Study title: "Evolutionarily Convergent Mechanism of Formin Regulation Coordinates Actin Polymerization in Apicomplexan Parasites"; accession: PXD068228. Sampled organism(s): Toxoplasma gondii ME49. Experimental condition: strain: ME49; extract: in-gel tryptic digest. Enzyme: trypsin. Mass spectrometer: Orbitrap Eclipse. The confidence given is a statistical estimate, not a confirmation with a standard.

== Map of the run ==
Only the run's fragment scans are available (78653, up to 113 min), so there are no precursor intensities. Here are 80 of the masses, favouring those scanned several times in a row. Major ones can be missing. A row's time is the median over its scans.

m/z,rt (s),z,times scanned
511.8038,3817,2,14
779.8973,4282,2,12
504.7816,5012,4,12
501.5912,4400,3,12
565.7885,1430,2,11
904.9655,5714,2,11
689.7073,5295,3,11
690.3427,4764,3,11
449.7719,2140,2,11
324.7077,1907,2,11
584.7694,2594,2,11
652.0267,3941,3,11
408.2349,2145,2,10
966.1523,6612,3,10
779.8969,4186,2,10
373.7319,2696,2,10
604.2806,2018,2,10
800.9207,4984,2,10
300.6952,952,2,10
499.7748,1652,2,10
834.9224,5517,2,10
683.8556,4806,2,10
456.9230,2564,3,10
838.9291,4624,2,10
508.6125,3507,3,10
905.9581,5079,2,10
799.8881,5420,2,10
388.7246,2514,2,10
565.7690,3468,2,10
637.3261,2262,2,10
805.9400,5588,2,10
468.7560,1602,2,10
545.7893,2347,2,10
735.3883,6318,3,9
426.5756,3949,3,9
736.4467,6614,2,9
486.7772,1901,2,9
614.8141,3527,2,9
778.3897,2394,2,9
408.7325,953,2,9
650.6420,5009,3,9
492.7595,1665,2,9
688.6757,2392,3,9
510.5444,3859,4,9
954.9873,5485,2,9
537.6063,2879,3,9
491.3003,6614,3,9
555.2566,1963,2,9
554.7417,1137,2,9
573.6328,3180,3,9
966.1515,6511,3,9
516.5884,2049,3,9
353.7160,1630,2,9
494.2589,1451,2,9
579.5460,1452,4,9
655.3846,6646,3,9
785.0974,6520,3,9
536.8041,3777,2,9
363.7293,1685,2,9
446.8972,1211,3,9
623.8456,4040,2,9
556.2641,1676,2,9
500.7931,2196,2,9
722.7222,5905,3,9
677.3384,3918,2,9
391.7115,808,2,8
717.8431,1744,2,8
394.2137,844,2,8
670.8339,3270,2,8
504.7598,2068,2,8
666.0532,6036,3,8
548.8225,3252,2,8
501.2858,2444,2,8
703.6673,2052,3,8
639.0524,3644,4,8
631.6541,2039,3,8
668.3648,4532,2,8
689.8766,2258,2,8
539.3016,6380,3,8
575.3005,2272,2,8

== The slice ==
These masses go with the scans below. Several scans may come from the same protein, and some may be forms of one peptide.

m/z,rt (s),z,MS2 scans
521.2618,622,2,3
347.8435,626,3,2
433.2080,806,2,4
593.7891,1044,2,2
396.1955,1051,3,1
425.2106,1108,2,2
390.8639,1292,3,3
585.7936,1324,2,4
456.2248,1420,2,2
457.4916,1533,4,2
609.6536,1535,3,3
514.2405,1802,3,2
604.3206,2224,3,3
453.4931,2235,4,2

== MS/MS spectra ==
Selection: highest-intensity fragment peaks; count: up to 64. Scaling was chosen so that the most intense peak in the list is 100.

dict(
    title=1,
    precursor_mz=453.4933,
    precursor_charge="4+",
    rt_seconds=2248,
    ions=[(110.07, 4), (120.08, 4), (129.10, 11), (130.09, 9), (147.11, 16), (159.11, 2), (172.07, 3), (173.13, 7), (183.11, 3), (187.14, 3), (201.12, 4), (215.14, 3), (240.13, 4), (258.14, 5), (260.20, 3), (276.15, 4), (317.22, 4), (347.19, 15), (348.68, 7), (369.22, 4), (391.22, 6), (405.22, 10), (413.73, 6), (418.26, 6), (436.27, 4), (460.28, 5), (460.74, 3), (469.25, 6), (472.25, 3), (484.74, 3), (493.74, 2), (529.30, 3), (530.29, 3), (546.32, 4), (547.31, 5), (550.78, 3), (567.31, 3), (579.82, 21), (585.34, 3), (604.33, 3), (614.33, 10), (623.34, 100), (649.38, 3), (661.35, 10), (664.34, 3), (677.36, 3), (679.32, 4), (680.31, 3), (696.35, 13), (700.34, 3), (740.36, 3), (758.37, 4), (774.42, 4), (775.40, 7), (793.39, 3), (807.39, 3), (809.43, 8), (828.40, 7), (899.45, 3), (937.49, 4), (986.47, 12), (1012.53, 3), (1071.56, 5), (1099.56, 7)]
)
What each peak is: 147.11 [y1]; 276.15 [y2]; 347.19 [y3]; 460.28 [y4]; 547.31 [y5]; 604.33 [y6]; 661.35 [y7]; 775.40 [y8]; 436.27 [b4]; 567.31 [b5]; 696.35 [b6]; 348.68 [b6²⁺]; 809.43 [b7]; 405.22 [b7²⁺]; 937.49 [b8]; 469.25 [b8²⁺]; 129.10 [y1-H2O]; 130.09 [y1-NH3]; 258.14 [y2-H2O]; 529.30 [y5-H2O]; 530.29 [y5-NH3]; 758.37 [y8-NH3]; 183.11 [b2-NH3]; 679.32 [b6-NH3]; 460.74 [b8-NH3²⁺]; 110.07 [imm. H]
Leading candidate: KAHVMEIQVNGGSIAEK
Posterior probability: 99%
Runners-up: nothing close
From: Ribosomal protein RPL3 (RPL3, A0A125YQV2)

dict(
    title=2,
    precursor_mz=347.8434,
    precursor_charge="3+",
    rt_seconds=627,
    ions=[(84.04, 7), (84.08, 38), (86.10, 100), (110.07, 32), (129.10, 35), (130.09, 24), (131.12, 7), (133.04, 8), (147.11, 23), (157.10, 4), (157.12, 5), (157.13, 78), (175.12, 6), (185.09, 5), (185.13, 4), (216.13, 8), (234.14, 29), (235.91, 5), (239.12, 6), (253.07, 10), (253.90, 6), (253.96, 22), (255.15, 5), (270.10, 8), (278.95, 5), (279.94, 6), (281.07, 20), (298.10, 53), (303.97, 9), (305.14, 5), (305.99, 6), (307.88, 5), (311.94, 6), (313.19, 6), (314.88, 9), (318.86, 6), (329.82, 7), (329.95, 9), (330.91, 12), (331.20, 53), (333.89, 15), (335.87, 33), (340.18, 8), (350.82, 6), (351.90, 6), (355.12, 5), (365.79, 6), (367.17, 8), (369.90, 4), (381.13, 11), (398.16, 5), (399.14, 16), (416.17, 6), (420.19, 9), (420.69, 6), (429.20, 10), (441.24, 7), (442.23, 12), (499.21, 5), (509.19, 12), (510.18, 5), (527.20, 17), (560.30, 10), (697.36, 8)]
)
What each peak is: 147.11 [y1]; 234.14 [y2]; 331.20 [y3]; 560.30 [y5]; 697.36 [y6]; 429.20 [y7²⁺]; 185.13 [b2]; 129.10 [y1-H2O]; 130.09 [y1-NH3]; 216.13 [y2-H2O]; 313.19 [y3-H2O]; 157.10 [y3-H2O²⁺]; 441.24 [y4-H2O]; 442.23 [y4-NH3]; 340.18 [y6-H2O²⁺]; 420.19 [y7-H2O²⁺]; 420.69 [y7-NH3²⁺]; 157.13 [a2]; 185.09 [internal PS]; 239.12 [internal HT]; 270.10 [internal C(cam)H-CO]; 298.10 [internal C(cam)H]; 367.17 [internal HTQ]; 381.13 [internal C(cam)HT-H2O]; 399.14 [internal C(cam)HT]; 527.20 [internal C(cam)HTQ]; 84.04 [imm. Q-NH3]; 84.08 [imm. K-NH3]; 86.10 [imm. L/I]; 110.07 [imm. H]; 133.04 [imm. C(cam)]
Leading candidate: AIC(cam)HTQPSK
Posterior probability: 99%
Runners-up: nothing close
From: Ribosomal protein RPL3 (RPL3, A0A125YQV2)

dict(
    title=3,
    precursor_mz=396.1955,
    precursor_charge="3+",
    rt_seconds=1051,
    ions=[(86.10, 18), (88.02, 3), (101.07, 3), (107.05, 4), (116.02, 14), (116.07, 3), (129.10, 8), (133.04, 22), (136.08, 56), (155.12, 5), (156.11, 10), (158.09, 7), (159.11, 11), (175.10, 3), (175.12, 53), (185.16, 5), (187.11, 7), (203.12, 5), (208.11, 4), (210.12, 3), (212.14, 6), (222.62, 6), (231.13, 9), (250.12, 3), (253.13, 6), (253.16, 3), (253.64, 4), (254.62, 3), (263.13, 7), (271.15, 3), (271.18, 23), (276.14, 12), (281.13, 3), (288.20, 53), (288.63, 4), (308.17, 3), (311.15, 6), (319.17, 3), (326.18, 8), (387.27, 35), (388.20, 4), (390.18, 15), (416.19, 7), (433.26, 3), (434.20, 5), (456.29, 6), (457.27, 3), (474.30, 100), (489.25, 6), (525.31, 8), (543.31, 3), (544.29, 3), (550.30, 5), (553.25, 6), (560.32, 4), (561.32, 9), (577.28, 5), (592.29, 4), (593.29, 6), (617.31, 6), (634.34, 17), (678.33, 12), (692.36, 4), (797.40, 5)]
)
What each peak is: 175.12 [y1]; 288.20 [y2]; 387.27 [y3]; 474.30 [y4]; 634.34 [y5]; 797.40 [y6]; 276.14 [b2]; 390.18 [b3]; 553.25 [b4]; 158.09 [y1-NH3]; 271.18 [y2-NH3]; 456.29 [y4-H2O]; 457.27 [y4-NH3]; 617.31 [y5-NH3]; 212.14 [b2-CH4SO]; 326.18 [b3-CH4SO]; 489.25 [b4-CH4SO]; 159.11 [internal SV-CO]; 187.11 [internal SV]; 86.10 [imm. L/I]; 133.04 [imm. C(cam)]; 136.08 [imm. Y]
Leading candidate: M(ox)KNYC(cam)SVIR
Posterior probability: 99%
Runners-up: nothing close
From: Ribosomal protein RPL3 (RPL3, A0A125YQV2)

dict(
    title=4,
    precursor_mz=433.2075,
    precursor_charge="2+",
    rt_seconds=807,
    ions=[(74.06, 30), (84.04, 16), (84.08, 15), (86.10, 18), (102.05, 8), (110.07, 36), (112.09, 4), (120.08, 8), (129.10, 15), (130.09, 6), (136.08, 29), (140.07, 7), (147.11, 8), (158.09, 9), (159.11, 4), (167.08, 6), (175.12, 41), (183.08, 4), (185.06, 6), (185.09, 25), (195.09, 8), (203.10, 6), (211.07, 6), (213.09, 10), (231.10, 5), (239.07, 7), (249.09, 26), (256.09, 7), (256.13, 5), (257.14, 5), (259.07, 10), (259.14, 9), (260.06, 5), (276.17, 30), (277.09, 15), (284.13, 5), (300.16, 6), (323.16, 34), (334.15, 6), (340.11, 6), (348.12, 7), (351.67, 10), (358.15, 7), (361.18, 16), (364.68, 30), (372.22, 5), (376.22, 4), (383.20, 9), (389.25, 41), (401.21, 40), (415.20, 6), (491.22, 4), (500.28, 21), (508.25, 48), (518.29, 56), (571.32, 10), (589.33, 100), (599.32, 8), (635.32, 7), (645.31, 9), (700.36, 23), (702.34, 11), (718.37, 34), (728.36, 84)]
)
What each peak is: 175.12 [y1]; 276.17 [y2]; 389.25 [y3]; 518.29 [y4]; 589.33 [y5]; 718.37 [y6]; 277.09 [b2]; 348.12 [b3]; 158.09 [y1-NH3]; 259.14 [y2-NH3]; 372.22 [y3-NH3]; 500.28 [y4-H2O]; 571.32 [y5-H2O]; 700.36 [y6-H2O]; 213.09 [b2-CH4SO]; 259.07 [b2-H2O]; 284.13 [b3-CH4SO]; 249.09 [a2]; 401.21 [prec-CH4SO²⁺]; 74.06 [imm. T]; 84.04 [imm. E-H2O]; 86.10 [imm. L/I]; 102.05 [imm. E]; 112.09 [imm. R-NH3]
Leading candidate: M(ox)EAELTR
Posterior probability: 99%
Runners-up: nothing close
From: Ribosomal protein RPL3 (RPL3, A0A125YQV2)

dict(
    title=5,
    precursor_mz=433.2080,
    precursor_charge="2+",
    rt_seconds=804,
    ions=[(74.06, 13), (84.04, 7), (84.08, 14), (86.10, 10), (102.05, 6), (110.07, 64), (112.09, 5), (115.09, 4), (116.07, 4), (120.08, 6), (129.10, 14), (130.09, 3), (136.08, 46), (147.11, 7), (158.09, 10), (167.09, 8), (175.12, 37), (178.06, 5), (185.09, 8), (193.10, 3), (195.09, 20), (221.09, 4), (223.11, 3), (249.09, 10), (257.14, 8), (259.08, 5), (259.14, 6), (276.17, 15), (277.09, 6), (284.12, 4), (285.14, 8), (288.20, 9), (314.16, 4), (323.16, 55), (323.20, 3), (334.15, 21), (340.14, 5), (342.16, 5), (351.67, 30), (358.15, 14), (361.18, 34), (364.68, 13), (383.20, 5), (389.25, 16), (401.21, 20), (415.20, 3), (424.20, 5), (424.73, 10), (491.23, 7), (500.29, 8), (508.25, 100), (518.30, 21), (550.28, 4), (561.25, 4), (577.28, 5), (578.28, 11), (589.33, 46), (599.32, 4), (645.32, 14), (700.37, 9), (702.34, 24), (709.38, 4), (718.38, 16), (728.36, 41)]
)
The same precursor as scan 4 and at about the same time. Recurring here: scan 4's b2, y1, y2, y3, y4, y5 and y6.
What each peak is: 175.12 [y1]; 276.17 [y2]; 389.25 [y3]; 518.30 [y4]; 589.33 [y5]; 718.38 [y6]; 277.09 [b2]; 158.09 [y1-NH3]; 259.14 [y2-NH3]; 500.29 [y4-H2O]; 700.37 [y6-H2O]; 259.08 [b2-H2O]; 284.12 [b3-CH4SO]; 249.09 [a2]; 401.21 [prec-CH4SO²⁺]; 424.20 [prec-H2O²⁺]; 74.06 [imm. T]; 84.04 [imm. E-H2O]; 86.10 [imm. L/I]; 102.05 [imm. E]; 112.09 [imm. R-NH3]
Leading candidate: M(ox)EAELTR
Posterior probability: 99%
Runners-up: nothing close
From: Ribosomal protein RPL3 (RPL3, A0A125YQV2)

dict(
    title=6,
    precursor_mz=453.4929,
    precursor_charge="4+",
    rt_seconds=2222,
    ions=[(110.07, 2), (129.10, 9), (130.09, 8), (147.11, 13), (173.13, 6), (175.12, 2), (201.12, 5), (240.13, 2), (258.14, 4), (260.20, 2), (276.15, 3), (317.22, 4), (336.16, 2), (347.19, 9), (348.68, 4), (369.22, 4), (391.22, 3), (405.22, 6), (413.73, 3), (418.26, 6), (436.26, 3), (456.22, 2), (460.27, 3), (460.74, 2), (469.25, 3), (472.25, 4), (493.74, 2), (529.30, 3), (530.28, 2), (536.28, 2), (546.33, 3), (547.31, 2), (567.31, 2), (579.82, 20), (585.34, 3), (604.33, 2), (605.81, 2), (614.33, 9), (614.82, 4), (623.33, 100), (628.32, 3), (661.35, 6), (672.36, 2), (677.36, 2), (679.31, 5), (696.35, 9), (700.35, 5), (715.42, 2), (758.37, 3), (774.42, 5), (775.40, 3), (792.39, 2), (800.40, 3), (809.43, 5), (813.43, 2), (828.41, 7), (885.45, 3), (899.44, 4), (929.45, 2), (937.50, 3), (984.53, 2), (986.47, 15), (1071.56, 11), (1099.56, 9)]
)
The same precursor as scan 1 and at about the same time. The peaks in common include that scan's y1, y2, y3, y4, y5, y6, y7 and y8.
What each peak is: 147.11 [y1]; 276.15 [y2]; 347.19 [y3]; 460.27 [y4]; 547.31 [y5]; 604.33 [y6]; 661.35 [y7]; 775.40 [y8]; 436.26 [b4]; 567.31 [b5]; 696.35 [b6]; 348.68 [b6²⁺]; 809.43 [b7]; 405.22 [b7²⁺]; 937.50 [b8]; 469.25 [b8²⁺]; 129.10 [y1-H2O]; 130.09 [y1-NH3]; 258.14 [y2-H2O]; 529.30 [y5-H2O]; 530.28 [y5-NH3]; 758.37 [y8-NH3]; 460.74 [b8-NH3²⁺]; 110.07 [imm. H]
Leading candidate: KAHVMEIQVNGGSIAEK
Posterior probability: 99%
Runners-up: nothing close
From: Ribosomal protein RPL3 (RPL3, A0A125YQV2)

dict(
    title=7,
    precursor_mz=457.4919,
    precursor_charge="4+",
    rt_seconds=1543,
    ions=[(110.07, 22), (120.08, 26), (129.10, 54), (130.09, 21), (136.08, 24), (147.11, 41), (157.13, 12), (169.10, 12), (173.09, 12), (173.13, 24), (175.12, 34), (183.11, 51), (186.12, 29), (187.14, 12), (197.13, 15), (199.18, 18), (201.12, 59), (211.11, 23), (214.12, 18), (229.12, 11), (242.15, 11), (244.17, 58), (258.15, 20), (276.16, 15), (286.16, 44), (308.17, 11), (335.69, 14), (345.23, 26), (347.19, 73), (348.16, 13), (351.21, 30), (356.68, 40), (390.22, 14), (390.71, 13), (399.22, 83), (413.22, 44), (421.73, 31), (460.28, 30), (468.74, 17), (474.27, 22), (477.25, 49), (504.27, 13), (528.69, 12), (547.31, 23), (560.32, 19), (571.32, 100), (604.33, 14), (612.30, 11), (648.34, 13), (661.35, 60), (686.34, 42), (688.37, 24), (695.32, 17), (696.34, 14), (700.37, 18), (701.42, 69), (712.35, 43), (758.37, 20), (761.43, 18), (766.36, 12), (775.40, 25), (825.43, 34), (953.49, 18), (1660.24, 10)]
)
Against scan 1, the neutral mass is about 15.99 Da heavier. Shared peaks include that scan's y1, y2, y3, y4, y5, y6, y7 and y8. Shifted by that mass, divided by the ion's charge: that scan's b6 to 712.35, b6²⁺ to 356.68, b7 to 825.43, b7²⁺ to 413.22, b8 to 953.49.
What each peak is: 147.11 [y1]; 276.16 [y2]; 347.19 [y3]; 460.28 [y4]; 547.31 [y5]; 604.33 [y6]; 661.35 [y7]; 775.40 [y8]; 696.34 [y13²⁺]; 712.35 [b6]; 356.68 [b6²⁺]; 825.43 [b7]; 413.22 [b7²⁺]; 953.49 [b8]; 477.25 [b8²⁺]; 129.10 [y1-H2O]; 130.09 [y1-NH3]; 258.15 [y2-H2O]; 758.37 [y8-NH3]; 183.11 [b2-NH3]; 695.32 [b6-NH3]; 348.16 [b6-NH3²⁺]; 468.74 [b8-NH3²⁺]; 308.17 [internal AHV]; 110.07 [imm. H]
Leading candidate: KAHVM(ox)EIQVNGGSIAEK
Posterior probability: 99%
Runners-up: nothing close
From: Ribosomal protein RPL3 (RPL3, A0A125YQV2)

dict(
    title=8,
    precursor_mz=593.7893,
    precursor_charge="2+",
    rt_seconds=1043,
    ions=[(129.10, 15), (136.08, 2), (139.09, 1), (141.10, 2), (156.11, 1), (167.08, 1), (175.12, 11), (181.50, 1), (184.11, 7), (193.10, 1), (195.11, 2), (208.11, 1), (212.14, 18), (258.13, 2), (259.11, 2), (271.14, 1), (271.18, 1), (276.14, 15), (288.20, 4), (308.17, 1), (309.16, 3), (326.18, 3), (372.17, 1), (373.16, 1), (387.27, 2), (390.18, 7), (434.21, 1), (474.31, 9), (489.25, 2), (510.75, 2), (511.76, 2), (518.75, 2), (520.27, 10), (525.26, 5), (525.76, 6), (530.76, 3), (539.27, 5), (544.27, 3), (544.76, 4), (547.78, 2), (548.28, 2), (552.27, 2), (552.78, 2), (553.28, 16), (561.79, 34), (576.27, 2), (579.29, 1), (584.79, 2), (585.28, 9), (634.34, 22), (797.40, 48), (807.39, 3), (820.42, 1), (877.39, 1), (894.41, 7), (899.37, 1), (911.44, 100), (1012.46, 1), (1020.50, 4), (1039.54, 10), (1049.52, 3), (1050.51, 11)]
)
The same neutral mass as scan 3, in a different charge state and at about the same time. The peaks in common include scan 3's b2, b3, y1, y2, y3, y4, y5 and y6.
What each peak is: 175.12 [y1]; 288.20 [y2]; 387.27 [y3]; 474.31 [y4]; 634.34 [y5]; 797.40 [y6]; 911.44 [y7]; 1039.54 [y8]; 520.27 [y8²⁺]; 276.14 [b2]; 390.18 [b3]; 1012.46 [b8]; 271.18 [y2-NH3]; 309.16 [y5-NH3²⁺]; 894.41 [y7-NH3]; 511.76 [y8-NH3²⁺]; 212.14 [b2-CH4SO]; 258.13 [b2-H2O]; 259.11 [b2-NH3]; 326.18 [b3-CH4SO]; 372.17 [b3-H2O]; 373.16 [b3-NH3]; 489.25 [b4-CH4SO]; 561.79 [prec-CH4SO²⁺]; 584.79 [prec-H2O²⁺]; 585.28 [prec-NH3²⁺]; 136.08 [imm. Y]
Leading candidate: M(ox)KNYC(cam)SVIR
Posterior probability: 99%
Runners-up: nothing close
From: Ribosomal protein RPL3 (RPL3, A0A125YQV2)

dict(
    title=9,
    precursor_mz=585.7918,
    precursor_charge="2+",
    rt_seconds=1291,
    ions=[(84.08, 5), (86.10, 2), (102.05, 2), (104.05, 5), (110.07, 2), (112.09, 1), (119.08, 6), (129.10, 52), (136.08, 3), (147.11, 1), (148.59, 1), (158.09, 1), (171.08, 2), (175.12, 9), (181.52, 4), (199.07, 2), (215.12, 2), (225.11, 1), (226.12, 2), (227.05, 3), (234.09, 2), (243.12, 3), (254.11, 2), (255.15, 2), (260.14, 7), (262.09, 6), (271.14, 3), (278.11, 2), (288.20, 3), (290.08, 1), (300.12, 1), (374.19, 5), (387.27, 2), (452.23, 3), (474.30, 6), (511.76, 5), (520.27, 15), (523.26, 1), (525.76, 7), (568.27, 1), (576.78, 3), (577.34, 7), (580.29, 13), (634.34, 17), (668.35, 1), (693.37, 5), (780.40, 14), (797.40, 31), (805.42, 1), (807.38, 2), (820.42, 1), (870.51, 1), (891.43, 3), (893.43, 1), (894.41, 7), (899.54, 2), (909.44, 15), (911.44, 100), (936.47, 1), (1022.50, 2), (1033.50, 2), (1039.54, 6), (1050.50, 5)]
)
Against scan 8, the neutral mass is about 16.00 Da lighter. The peaks in common include scan 8's y2, y3, y4, y5, y6, y7, y8 and y8²⁺. Shifted by that mass: scan 8's b2 to 260.14, b3 to 374.19.
What each peak is: 175.12 [y1]; 288.20 [y2]; 387.27 [y3]; 474.30 [y4]; 634.34 [y5]; 797.40 [y6]; 911.44 [y7]; 1039.54 [y8]; 520.27 [y8²⁺]; 260.14 [b2]; 374.19 [b3]; 158.09 [y1-NH3]; 893.43 [y7-H2O]; 894.41 [y7-NH3]; 1022.50 [y8-NH3]; 511.76 [y8-NH3²⁺]; 243.12 [b2-NH3]; 278.11 [internal NY]; 84.08 [imm. K-NH3]; 86.10 [imm. L/I]; 104.05 [imm. M]; 112.09 [imm. R-NH3]; 136.08 [imm. Y]
Leading candidate: MKNYC(cam)SVIR
Posterior probability: 99%
Runners-up: nothing close
From: Ribosomal protein RPL3 (RPL3, A0A125YQV2)

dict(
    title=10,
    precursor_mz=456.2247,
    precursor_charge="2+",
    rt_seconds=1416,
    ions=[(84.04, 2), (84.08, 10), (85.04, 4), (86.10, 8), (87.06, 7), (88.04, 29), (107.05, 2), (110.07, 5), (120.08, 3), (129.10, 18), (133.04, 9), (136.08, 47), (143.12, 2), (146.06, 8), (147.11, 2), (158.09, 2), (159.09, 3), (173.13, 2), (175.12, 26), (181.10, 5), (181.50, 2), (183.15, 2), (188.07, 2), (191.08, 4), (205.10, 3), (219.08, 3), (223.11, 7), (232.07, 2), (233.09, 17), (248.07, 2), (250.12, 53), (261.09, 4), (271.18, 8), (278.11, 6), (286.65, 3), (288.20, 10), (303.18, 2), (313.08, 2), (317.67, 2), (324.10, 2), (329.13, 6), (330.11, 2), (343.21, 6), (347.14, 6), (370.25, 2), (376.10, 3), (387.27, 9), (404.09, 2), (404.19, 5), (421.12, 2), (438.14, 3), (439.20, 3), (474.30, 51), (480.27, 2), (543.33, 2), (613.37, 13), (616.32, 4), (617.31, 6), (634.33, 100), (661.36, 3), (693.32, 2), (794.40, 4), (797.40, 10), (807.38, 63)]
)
Against scan 9, the neutral mass is about 259.13 Da lighter. Recurring here: scan 9's y1, y2, y3, y4, y5 and y6.
What each peak is: 175.12 [y1]; 288.20 [y2]; 387.27 [y3]; 474.30 [y4]; 634.33 [y5]; 317.67 [y5²⁺]; 797.40 [y6]; 278.11 [b2]; 438.14 [b3]; 158.09 [y1-NH3]; 271.18 [y2-NH3]; 370.25 [y3-NH3]; 616.32 [y5-H2O]; 617.31 [y5-NH3]; 261.09 [b2-NH3]; 421.12 [b3-NH3]; 87.06 [a1]; 250.12 [a2]; 248.07 [internal C(cam)S]; 324.10 [internal YC(cam)]; 329.13 [internal C(cam)SV-H2O]; 347.14 [internal C(cam)SV]; 86.10 [imm. L/I]; 133.04 [imm. C(cam)]; 136.08 [imm. Y]
Leading candidate: NYC(cam)SVIR
Posterior probability: 99%
Runners-up: nothing close
From: Ribosomal protein RPL3 (RPL3, A0A125YQV2)

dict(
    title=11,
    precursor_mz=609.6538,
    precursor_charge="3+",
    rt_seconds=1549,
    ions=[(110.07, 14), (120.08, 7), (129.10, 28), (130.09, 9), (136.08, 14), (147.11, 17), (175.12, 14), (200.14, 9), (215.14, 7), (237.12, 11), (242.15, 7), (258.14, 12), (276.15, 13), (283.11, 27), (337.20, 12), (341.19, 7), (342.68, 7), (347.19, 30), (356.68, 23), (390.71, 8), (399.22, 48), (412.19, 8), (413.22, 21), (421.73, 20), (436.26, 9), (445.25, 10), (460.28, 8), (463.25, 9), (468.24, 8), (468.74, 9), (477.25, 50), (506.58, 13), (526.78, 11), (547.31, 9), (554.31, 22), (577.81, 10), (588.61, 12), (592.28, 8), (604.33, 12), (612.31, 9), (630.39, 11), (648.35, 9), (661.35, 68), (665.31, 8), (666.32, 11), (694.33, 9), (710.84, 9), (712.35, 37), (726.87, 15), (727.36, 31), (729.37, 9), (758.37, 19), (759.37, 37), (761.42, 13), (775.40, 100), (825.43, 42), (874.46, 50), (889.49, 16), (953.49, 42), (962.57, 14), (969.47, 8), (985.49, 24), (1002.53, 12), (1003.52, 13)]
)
The same neutral mass as scan 7, at another charge and at about the same time. The peaks in common include that scan's y1, y2, y3, y4, y5, y6, y7 and y8.
What each peak is: 147.11 [y1]; 276.15 [y2]; 347.19 [y3]; 460.28 [y4]; 547.31 [y5]; 604.33 [y6]; 661.35 [y7]; 775.40 [y8]; 874.46 [y9]; 1002.53 [y10]; 200.14 [b2]; 337.20 [b3]; 436.26 [b4]; 712.35 [b6]; 356.68 [b6²⁺]; 825.43 [b7]; 413.22 [b7²⁺]; 953.49 [b8]; 477.25 [b8²⁺]; 526.78 [b9²⁺]; 612.31 [b11²⁺]; 129.10 [y1-H2O]; 130.09 [y1-NH3]; 258.14 [y2-H2O]; 758.37 [y8-NH3]; 985.49 [y10-NH3]; 648.35 [b6-CH4SO]; 694.33 [b6-H2O]; 889.49 [b8-CH4SO]; 468.24 [b8-H2O²⁺]; 468.74 [b8-NH3²⁺]; 242.15 [internal IQ]; 110.07 [imm. H]
Leading candidate: KAHVM(ox)EIQVNGGSIAEK
Posterior probability: 99%
Runners-up: nothing close
From: Ribosomal protein RPL3 (RPL3, A0A125YQV2)

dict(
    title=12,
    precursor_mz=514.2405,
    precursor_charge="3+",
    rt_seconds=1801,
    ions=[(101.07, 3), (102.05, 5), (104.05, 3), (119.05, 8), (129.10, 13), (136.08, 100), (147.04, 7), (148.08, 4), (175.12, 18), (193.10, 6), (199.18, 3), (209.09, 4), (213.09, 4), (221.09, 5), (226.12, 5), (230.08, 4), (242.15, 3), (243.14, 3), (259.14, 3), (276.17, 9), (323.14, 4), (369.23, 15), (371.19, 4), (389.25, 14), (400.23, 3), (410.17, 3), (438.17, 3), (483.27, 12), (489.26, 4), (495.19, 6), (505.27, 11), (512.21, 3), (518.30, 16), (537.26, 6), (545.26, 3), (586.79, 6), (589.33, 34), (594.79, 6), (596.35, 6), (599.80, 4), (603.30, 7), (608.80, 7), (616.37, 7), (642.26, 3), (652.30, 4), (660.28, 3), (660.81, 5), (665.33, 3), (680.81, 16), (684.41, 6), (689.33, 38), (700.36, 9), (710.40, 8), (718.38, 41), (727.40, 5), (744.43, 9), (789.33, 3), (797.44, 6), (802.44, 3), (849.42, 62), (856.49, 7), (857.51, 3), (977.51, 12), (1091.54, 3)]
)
Relative to scan 5, the neutral mass is about 675.30 Da heavier. Shared peaks include that scan's y1, y2, y3, y4, y5 and y6.
What each peak is: 175.12 [y1]; 276.17 [y2]; 389.25 [y3]; 518.30 [y4]; 589.33 [y5]; 718.38 [y6]; 849.42 [y7]; 977.51 [y8]; 489.26 [y8²⁺]; 1091.54 [y9]; 603.30 [y10²⁺]; 660.81 [y11²⁺]; 689.33 [y12²⁺]; 221.09 [b2]; 512.21 [b9²⁺]; 259.14 [y2-NH3]; 700.36 [y6-H2O]; 594.79 [y10-NH3²⁺]; 652.30 [y11-NH3²⁺]; 680.81 [y12-NH3²⁺]; 193.10 [a2]; 230.08 [internal DN]; 243.14 [internal NK]; 102.05 [imm. E]; 104.05 [imm. M]; 136.08 [imm. Y]
Leading candidate: YGDNNKMEAELTR
Posterior probability: 99%
Runners-up: nothing close
From: Ribosomal protein RPL3 (RPL3, A0A125YQV2)

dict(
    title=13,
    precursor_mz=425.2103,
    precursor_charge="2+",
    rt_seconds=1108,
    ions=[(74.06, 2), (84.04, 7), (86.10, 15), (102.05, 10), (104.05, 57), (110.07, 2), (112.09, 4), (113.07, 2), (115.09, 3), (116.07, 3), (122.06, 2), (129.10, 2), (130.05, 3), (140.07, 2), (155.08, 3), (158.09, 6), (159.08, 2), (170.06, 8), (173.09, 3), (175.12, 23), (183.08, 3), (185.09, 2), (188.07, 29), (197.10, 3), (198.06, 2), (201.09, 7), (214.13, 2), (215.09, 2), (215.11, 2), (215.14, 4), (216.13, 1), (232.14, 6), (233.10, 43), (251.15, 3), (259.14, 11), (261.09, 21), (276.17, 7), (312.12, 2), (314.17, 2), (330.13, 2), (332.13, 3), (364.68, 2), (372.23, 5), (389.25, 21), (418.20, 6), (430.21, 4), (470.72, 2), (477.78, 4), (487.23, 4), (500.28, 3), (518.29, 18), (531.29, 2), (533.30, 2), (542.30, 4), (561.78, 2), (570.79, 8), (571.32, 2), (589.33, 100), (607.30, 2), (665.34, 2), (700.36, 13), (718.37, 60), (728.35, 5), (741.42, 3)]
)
Relative to scan 4, this peptide measures about 15.99 Da lighter. Shared peaks include that scan's y1, y2, y3, y4, y5 and y6. Moved by the same mass: that scan's b2 to 261.09, b3 to 332.13.
What each peak is: 175.12 [y1]; 276.17 [y2]; 389.25 [y3]; 518.29 [y4]; 589.33 [y5]; 718.37 [y6]; 261.09 [b2]; 332.13 [b3]; 158.09 [y1-NH3]; 259.14 [y2-NH3]; 372.23 [y3-NH3]; 500.28 [y4-H2O]; 571.32 [y5-H2O]; 700.36 [y6-H2O]; 233.10 [a2]; 173.09 [internal EA-CO]; 183.08 [internal EA-H2O]; 201.09 [internal EA]; 215.14 [internal LT]; 312.12 [internal EAE-H2O]; 314.17 [internal AEL]; 330.13 [internal EAE]; 74.06 [imm. T]; 84.04 [imm. E-H2O]; 86.10 [imm. L/I]; 102.05 [imm. E]; 104.05 [imm. M]; 112.09 [imm. R-NH3]
Leading candidate: MEAELTR
Posterior probability: 99%
Runners-up: nothing close
From: Ribosomal protein RPL3 (RPL3, A0A125YQV2)

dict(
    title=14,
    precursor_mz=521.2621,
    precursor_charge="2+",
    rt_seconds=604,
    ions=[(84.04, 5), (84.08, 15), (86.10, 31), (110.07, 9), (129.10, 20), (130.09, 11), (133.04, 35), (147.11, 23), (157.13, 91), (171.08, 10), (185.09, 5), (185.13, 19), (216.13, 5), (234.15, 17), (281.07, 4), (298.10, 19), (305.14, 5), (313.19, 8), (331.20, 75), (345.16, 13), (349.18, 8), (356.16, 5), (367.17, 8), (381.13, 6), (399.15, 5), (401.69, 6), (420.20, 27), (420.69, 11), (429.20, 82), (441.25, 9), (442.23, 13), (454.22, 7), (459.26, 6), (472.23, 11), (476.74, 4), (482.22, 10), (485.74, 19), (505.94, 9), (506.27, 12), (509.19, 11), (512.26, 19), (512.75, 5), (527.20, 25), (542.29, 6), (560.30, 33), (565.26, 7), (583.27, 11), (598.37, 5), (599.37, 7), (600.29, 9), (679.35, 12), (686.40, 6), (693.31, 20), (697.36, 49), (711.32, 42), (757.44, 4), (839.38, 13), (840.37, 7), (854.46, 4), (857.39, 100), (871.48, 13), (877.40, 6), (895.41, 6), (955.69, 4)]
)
The same neutral mass as scan 2, in a different charge state and at about the same time. Shared peaks include that scan's b2, y1, y2, y3, y5, y6 and y7²⁺.
What each peak is: 147.11 [y1]; 234.15 [y2]; 331.20 [y3]; 459.26 [y4]; 560.30 [y5]; 697.36 [y6]; 349.18 [y6²⁺]; 857.39 [y7]; 429.20 [y7²⁺]; 485.74 [y8²⁺]; 185.13 [b2]; 345.16 [b3]; 482.22 [b4]; 583.27 [b5]; 711.32 [b6]; 356.16 [b6²⁺]; 895.41 [b8]; 129.10 [y1-H2O]; 130.09 [y1-NH3]; 216.13 [y2-H2O]; 313.19 [y3-H2O]; 441.25 [y4-H2O]; 442.23 [y4-NH3]; 542.29 [y5-H2O]; 679.35 [y6-H2O]; 839.38 [y7-H2O]; 840.37 [y7-NH3]; 420.20 [y7-H2O²⁺]; 420.69 [y7-NH3²⁺]; 476.74 [y8-H2O²⁺]; 565.26 [b5-H2O]; 693.31 [b6-H2O]; 877.40 [b8-H2O]; 157.13 [a2]; 454.22 [a4]; 512.26 [prec-H2O²⁺]; 512.75 [prec-NH3²⁺]; 185.09 [internal PS]; 298.10 [internal C(cam)H]; 367.17 [internal HTQ]; 381.13 [internal C(cam)HT-H2O]; 399.15 [internal C(cam)HT]; 527.20 [internal C(cam)HTQ]; 84.04 [imm. Q-NH3]; 84.08 [imm. K-NH3]; 86.10 [imm. L/I]; 110.07 [imm. H]; 133.04 [imm. C(cam)]
Leading candidate: AIC(cam)HTQPSK
Posterior probability: 99%
Runners-up: nothing close
From: Ribosomal protein RPL3 (RPL3, A0A125YQV2)

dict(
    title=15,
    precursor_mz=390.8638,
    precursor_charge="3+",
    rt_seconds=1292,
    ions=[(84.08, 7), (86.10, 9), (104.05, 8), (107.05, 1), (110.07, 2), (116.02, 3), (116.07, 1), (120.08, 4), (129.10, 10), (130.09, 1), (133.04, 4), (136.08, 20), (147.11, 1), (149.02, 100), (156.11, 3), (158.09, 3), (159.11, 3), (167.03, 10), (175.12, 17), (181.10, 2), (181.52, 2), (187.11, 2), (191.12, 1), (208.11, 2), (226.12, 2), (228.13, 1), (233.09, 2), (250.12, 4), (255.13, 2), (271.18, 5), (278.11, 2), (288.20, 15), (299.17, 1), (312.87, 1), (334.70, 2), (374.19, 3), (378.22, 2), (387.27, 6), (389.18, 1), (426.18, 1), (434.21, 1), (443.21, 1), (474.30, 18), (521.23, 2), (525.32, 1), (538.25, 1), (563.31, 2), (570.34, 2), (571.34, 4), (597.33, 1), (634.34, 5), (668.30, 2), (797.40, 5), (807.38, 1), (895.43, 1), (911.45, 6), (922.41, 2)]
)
Same neutral mass as scan 9, at another charge and at about the same time. Recurring here: that scan's b3, y1, y2, y3, y4, y5, y6 and y7.
What each peak is: 175.12 [y1]; 288.20 [y2]; 387.27 [y3]; 474.30 [y4]; 634.34 [y5]; 797.40 [y6]; 911.45 [y7]; 374.19 [b3]; 158.09 [y1-NH3]; 271.18 [y2-NH3]; 84.08 [imm. K-NH3]; 86.10 [imm. L/I]; 104.05 [imm. M]; 133.04 [imm. C(cam)]; 136.08 [imm. Y]
Leading candidate: MKNYC(cam)SVIR
Posterior probability: 99%
Runners-up: nothing close
From: Ribosomal protein RPL3 (RPL3, A0A125YQV2)

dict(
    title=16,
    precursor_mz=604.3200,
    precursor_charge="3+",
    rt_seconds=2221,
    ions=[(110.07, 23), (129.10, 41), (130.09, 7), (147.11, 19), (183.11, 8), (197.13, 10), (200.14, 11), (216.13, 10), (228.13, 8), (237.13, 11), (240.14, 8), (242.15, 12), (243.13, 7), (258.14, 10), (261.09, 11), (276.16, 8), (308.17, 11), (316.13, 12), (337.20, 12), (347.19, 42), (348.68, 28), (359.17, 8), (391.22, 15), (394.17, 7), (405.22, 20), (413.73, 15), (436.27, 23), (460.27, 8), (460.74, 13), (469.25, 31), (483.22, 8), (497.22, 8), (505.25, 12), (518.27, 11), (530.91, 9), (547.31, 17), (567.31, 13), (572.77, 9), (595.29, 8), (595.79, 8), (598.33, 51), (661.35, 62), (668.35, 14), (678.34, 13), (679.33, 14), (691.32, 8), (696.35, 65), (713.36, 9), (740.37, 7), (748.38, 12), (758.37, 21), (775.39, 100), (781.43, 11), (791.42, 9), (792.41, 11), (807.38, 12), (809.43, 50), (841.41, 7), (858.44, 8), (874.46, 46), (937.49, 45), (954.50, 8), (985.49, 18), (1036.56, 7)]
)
The same neutral mass as scan 6, at another charge and at about the same time. Shared peaks include scan 6's b8²⁺, y1, y2, y3, y4, y5, y7 and y8.
What each peak is: 147.11 [y1]; 276.16 [y2]; 347.19 [y3]; 460.27 [y4]; 547.31 [y5]; 661.35 [y7]; 775.39 [y8]; 874.46 [y9]; 200.14 [b2]; 337.20 [b3]; 436.27 [b4]; 567.31 [b5]; 696.35 [b6]; 348.68 [b6²⁺]; 809.43 [b7]; 405.22 [b7²⁺]; 937.49 [b8]; 469.25 [b8²⁺]; 1036.56 [b9]; 129.10 [y1-H2O]; 130.09 [y1-NH3]; 258.14 [y2-H2O]; 758.37 [y8-NH3]; 985.49 [y10-NH3]; 183.11 [b2-NH3]; 678.34 [b6-H2O]; 791.42 [b7-H2O]; 792.41 [b7-NH3]; 460.74 [b8-NH3²⁺]; 668.35 [a6]; 781.43 [a7]; 228.13 [internal QV]; 237.13 [internal HV]; 242.15 [internal IQ]; 243.13 [internal EI]; 261.09 [internal ME]; 308.17 [internal AHV]; 316.13 [internal NGGS]; 497.22 [internal HVME]; 110.07 [imm. H]
Leading candidate: KAHVMEIQVNGGSIAEK
Posterior probability: 99%
Runners-up: nothing close
From: Ribosomal protein RPL3 (RPL3, A0A125YQV2)

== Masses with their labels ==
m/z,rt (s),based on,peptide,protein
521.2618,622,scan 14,AIC(cam)HTQPSK,RPL3
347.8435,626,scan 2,AIC(cam)HTQPSK,RPL3
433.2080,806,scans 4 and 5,M(ox)EAELTR,RPL3
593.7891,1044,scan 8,M(ox)KNYC(cam)SVIR,RPL3
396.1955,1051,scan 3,M(ox)KNYC(cam)SVIR,RPL3
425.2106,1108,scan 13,MEAELTR,RPL3
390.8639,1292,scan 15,MKNYC(cam)SVIR,RPL3
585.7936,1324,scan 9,MKNYC(cam)SVIR,RPL3
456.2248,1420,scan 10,NYC(cam)SVIR,RPL3
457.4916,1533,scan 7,KAHVM(ox)EIQVNGGSIAEK,RPL3
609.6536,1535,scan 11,KAHVM(ox)EIQVNGGSIAEK,RPL3
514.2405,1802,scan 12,YGDNNKMEAELTR,RPL3
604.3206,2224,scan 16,KAHVMEIQVNGGSIAEK,RPL3
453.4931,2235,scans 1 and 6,KAHVMEIQVNGGSIAEK,RPL3

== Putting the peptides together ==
- Scans 1, 2, 3, 4, 5, 6, 7, 8, 9, 10, 11, 12, 13, 14, 15 and 16: 6 peptides of Ribosomal protein RPL3 (RPL3, A0A125YQV2). These scans cover residues 137-167 and 174-190 of its 389 residues.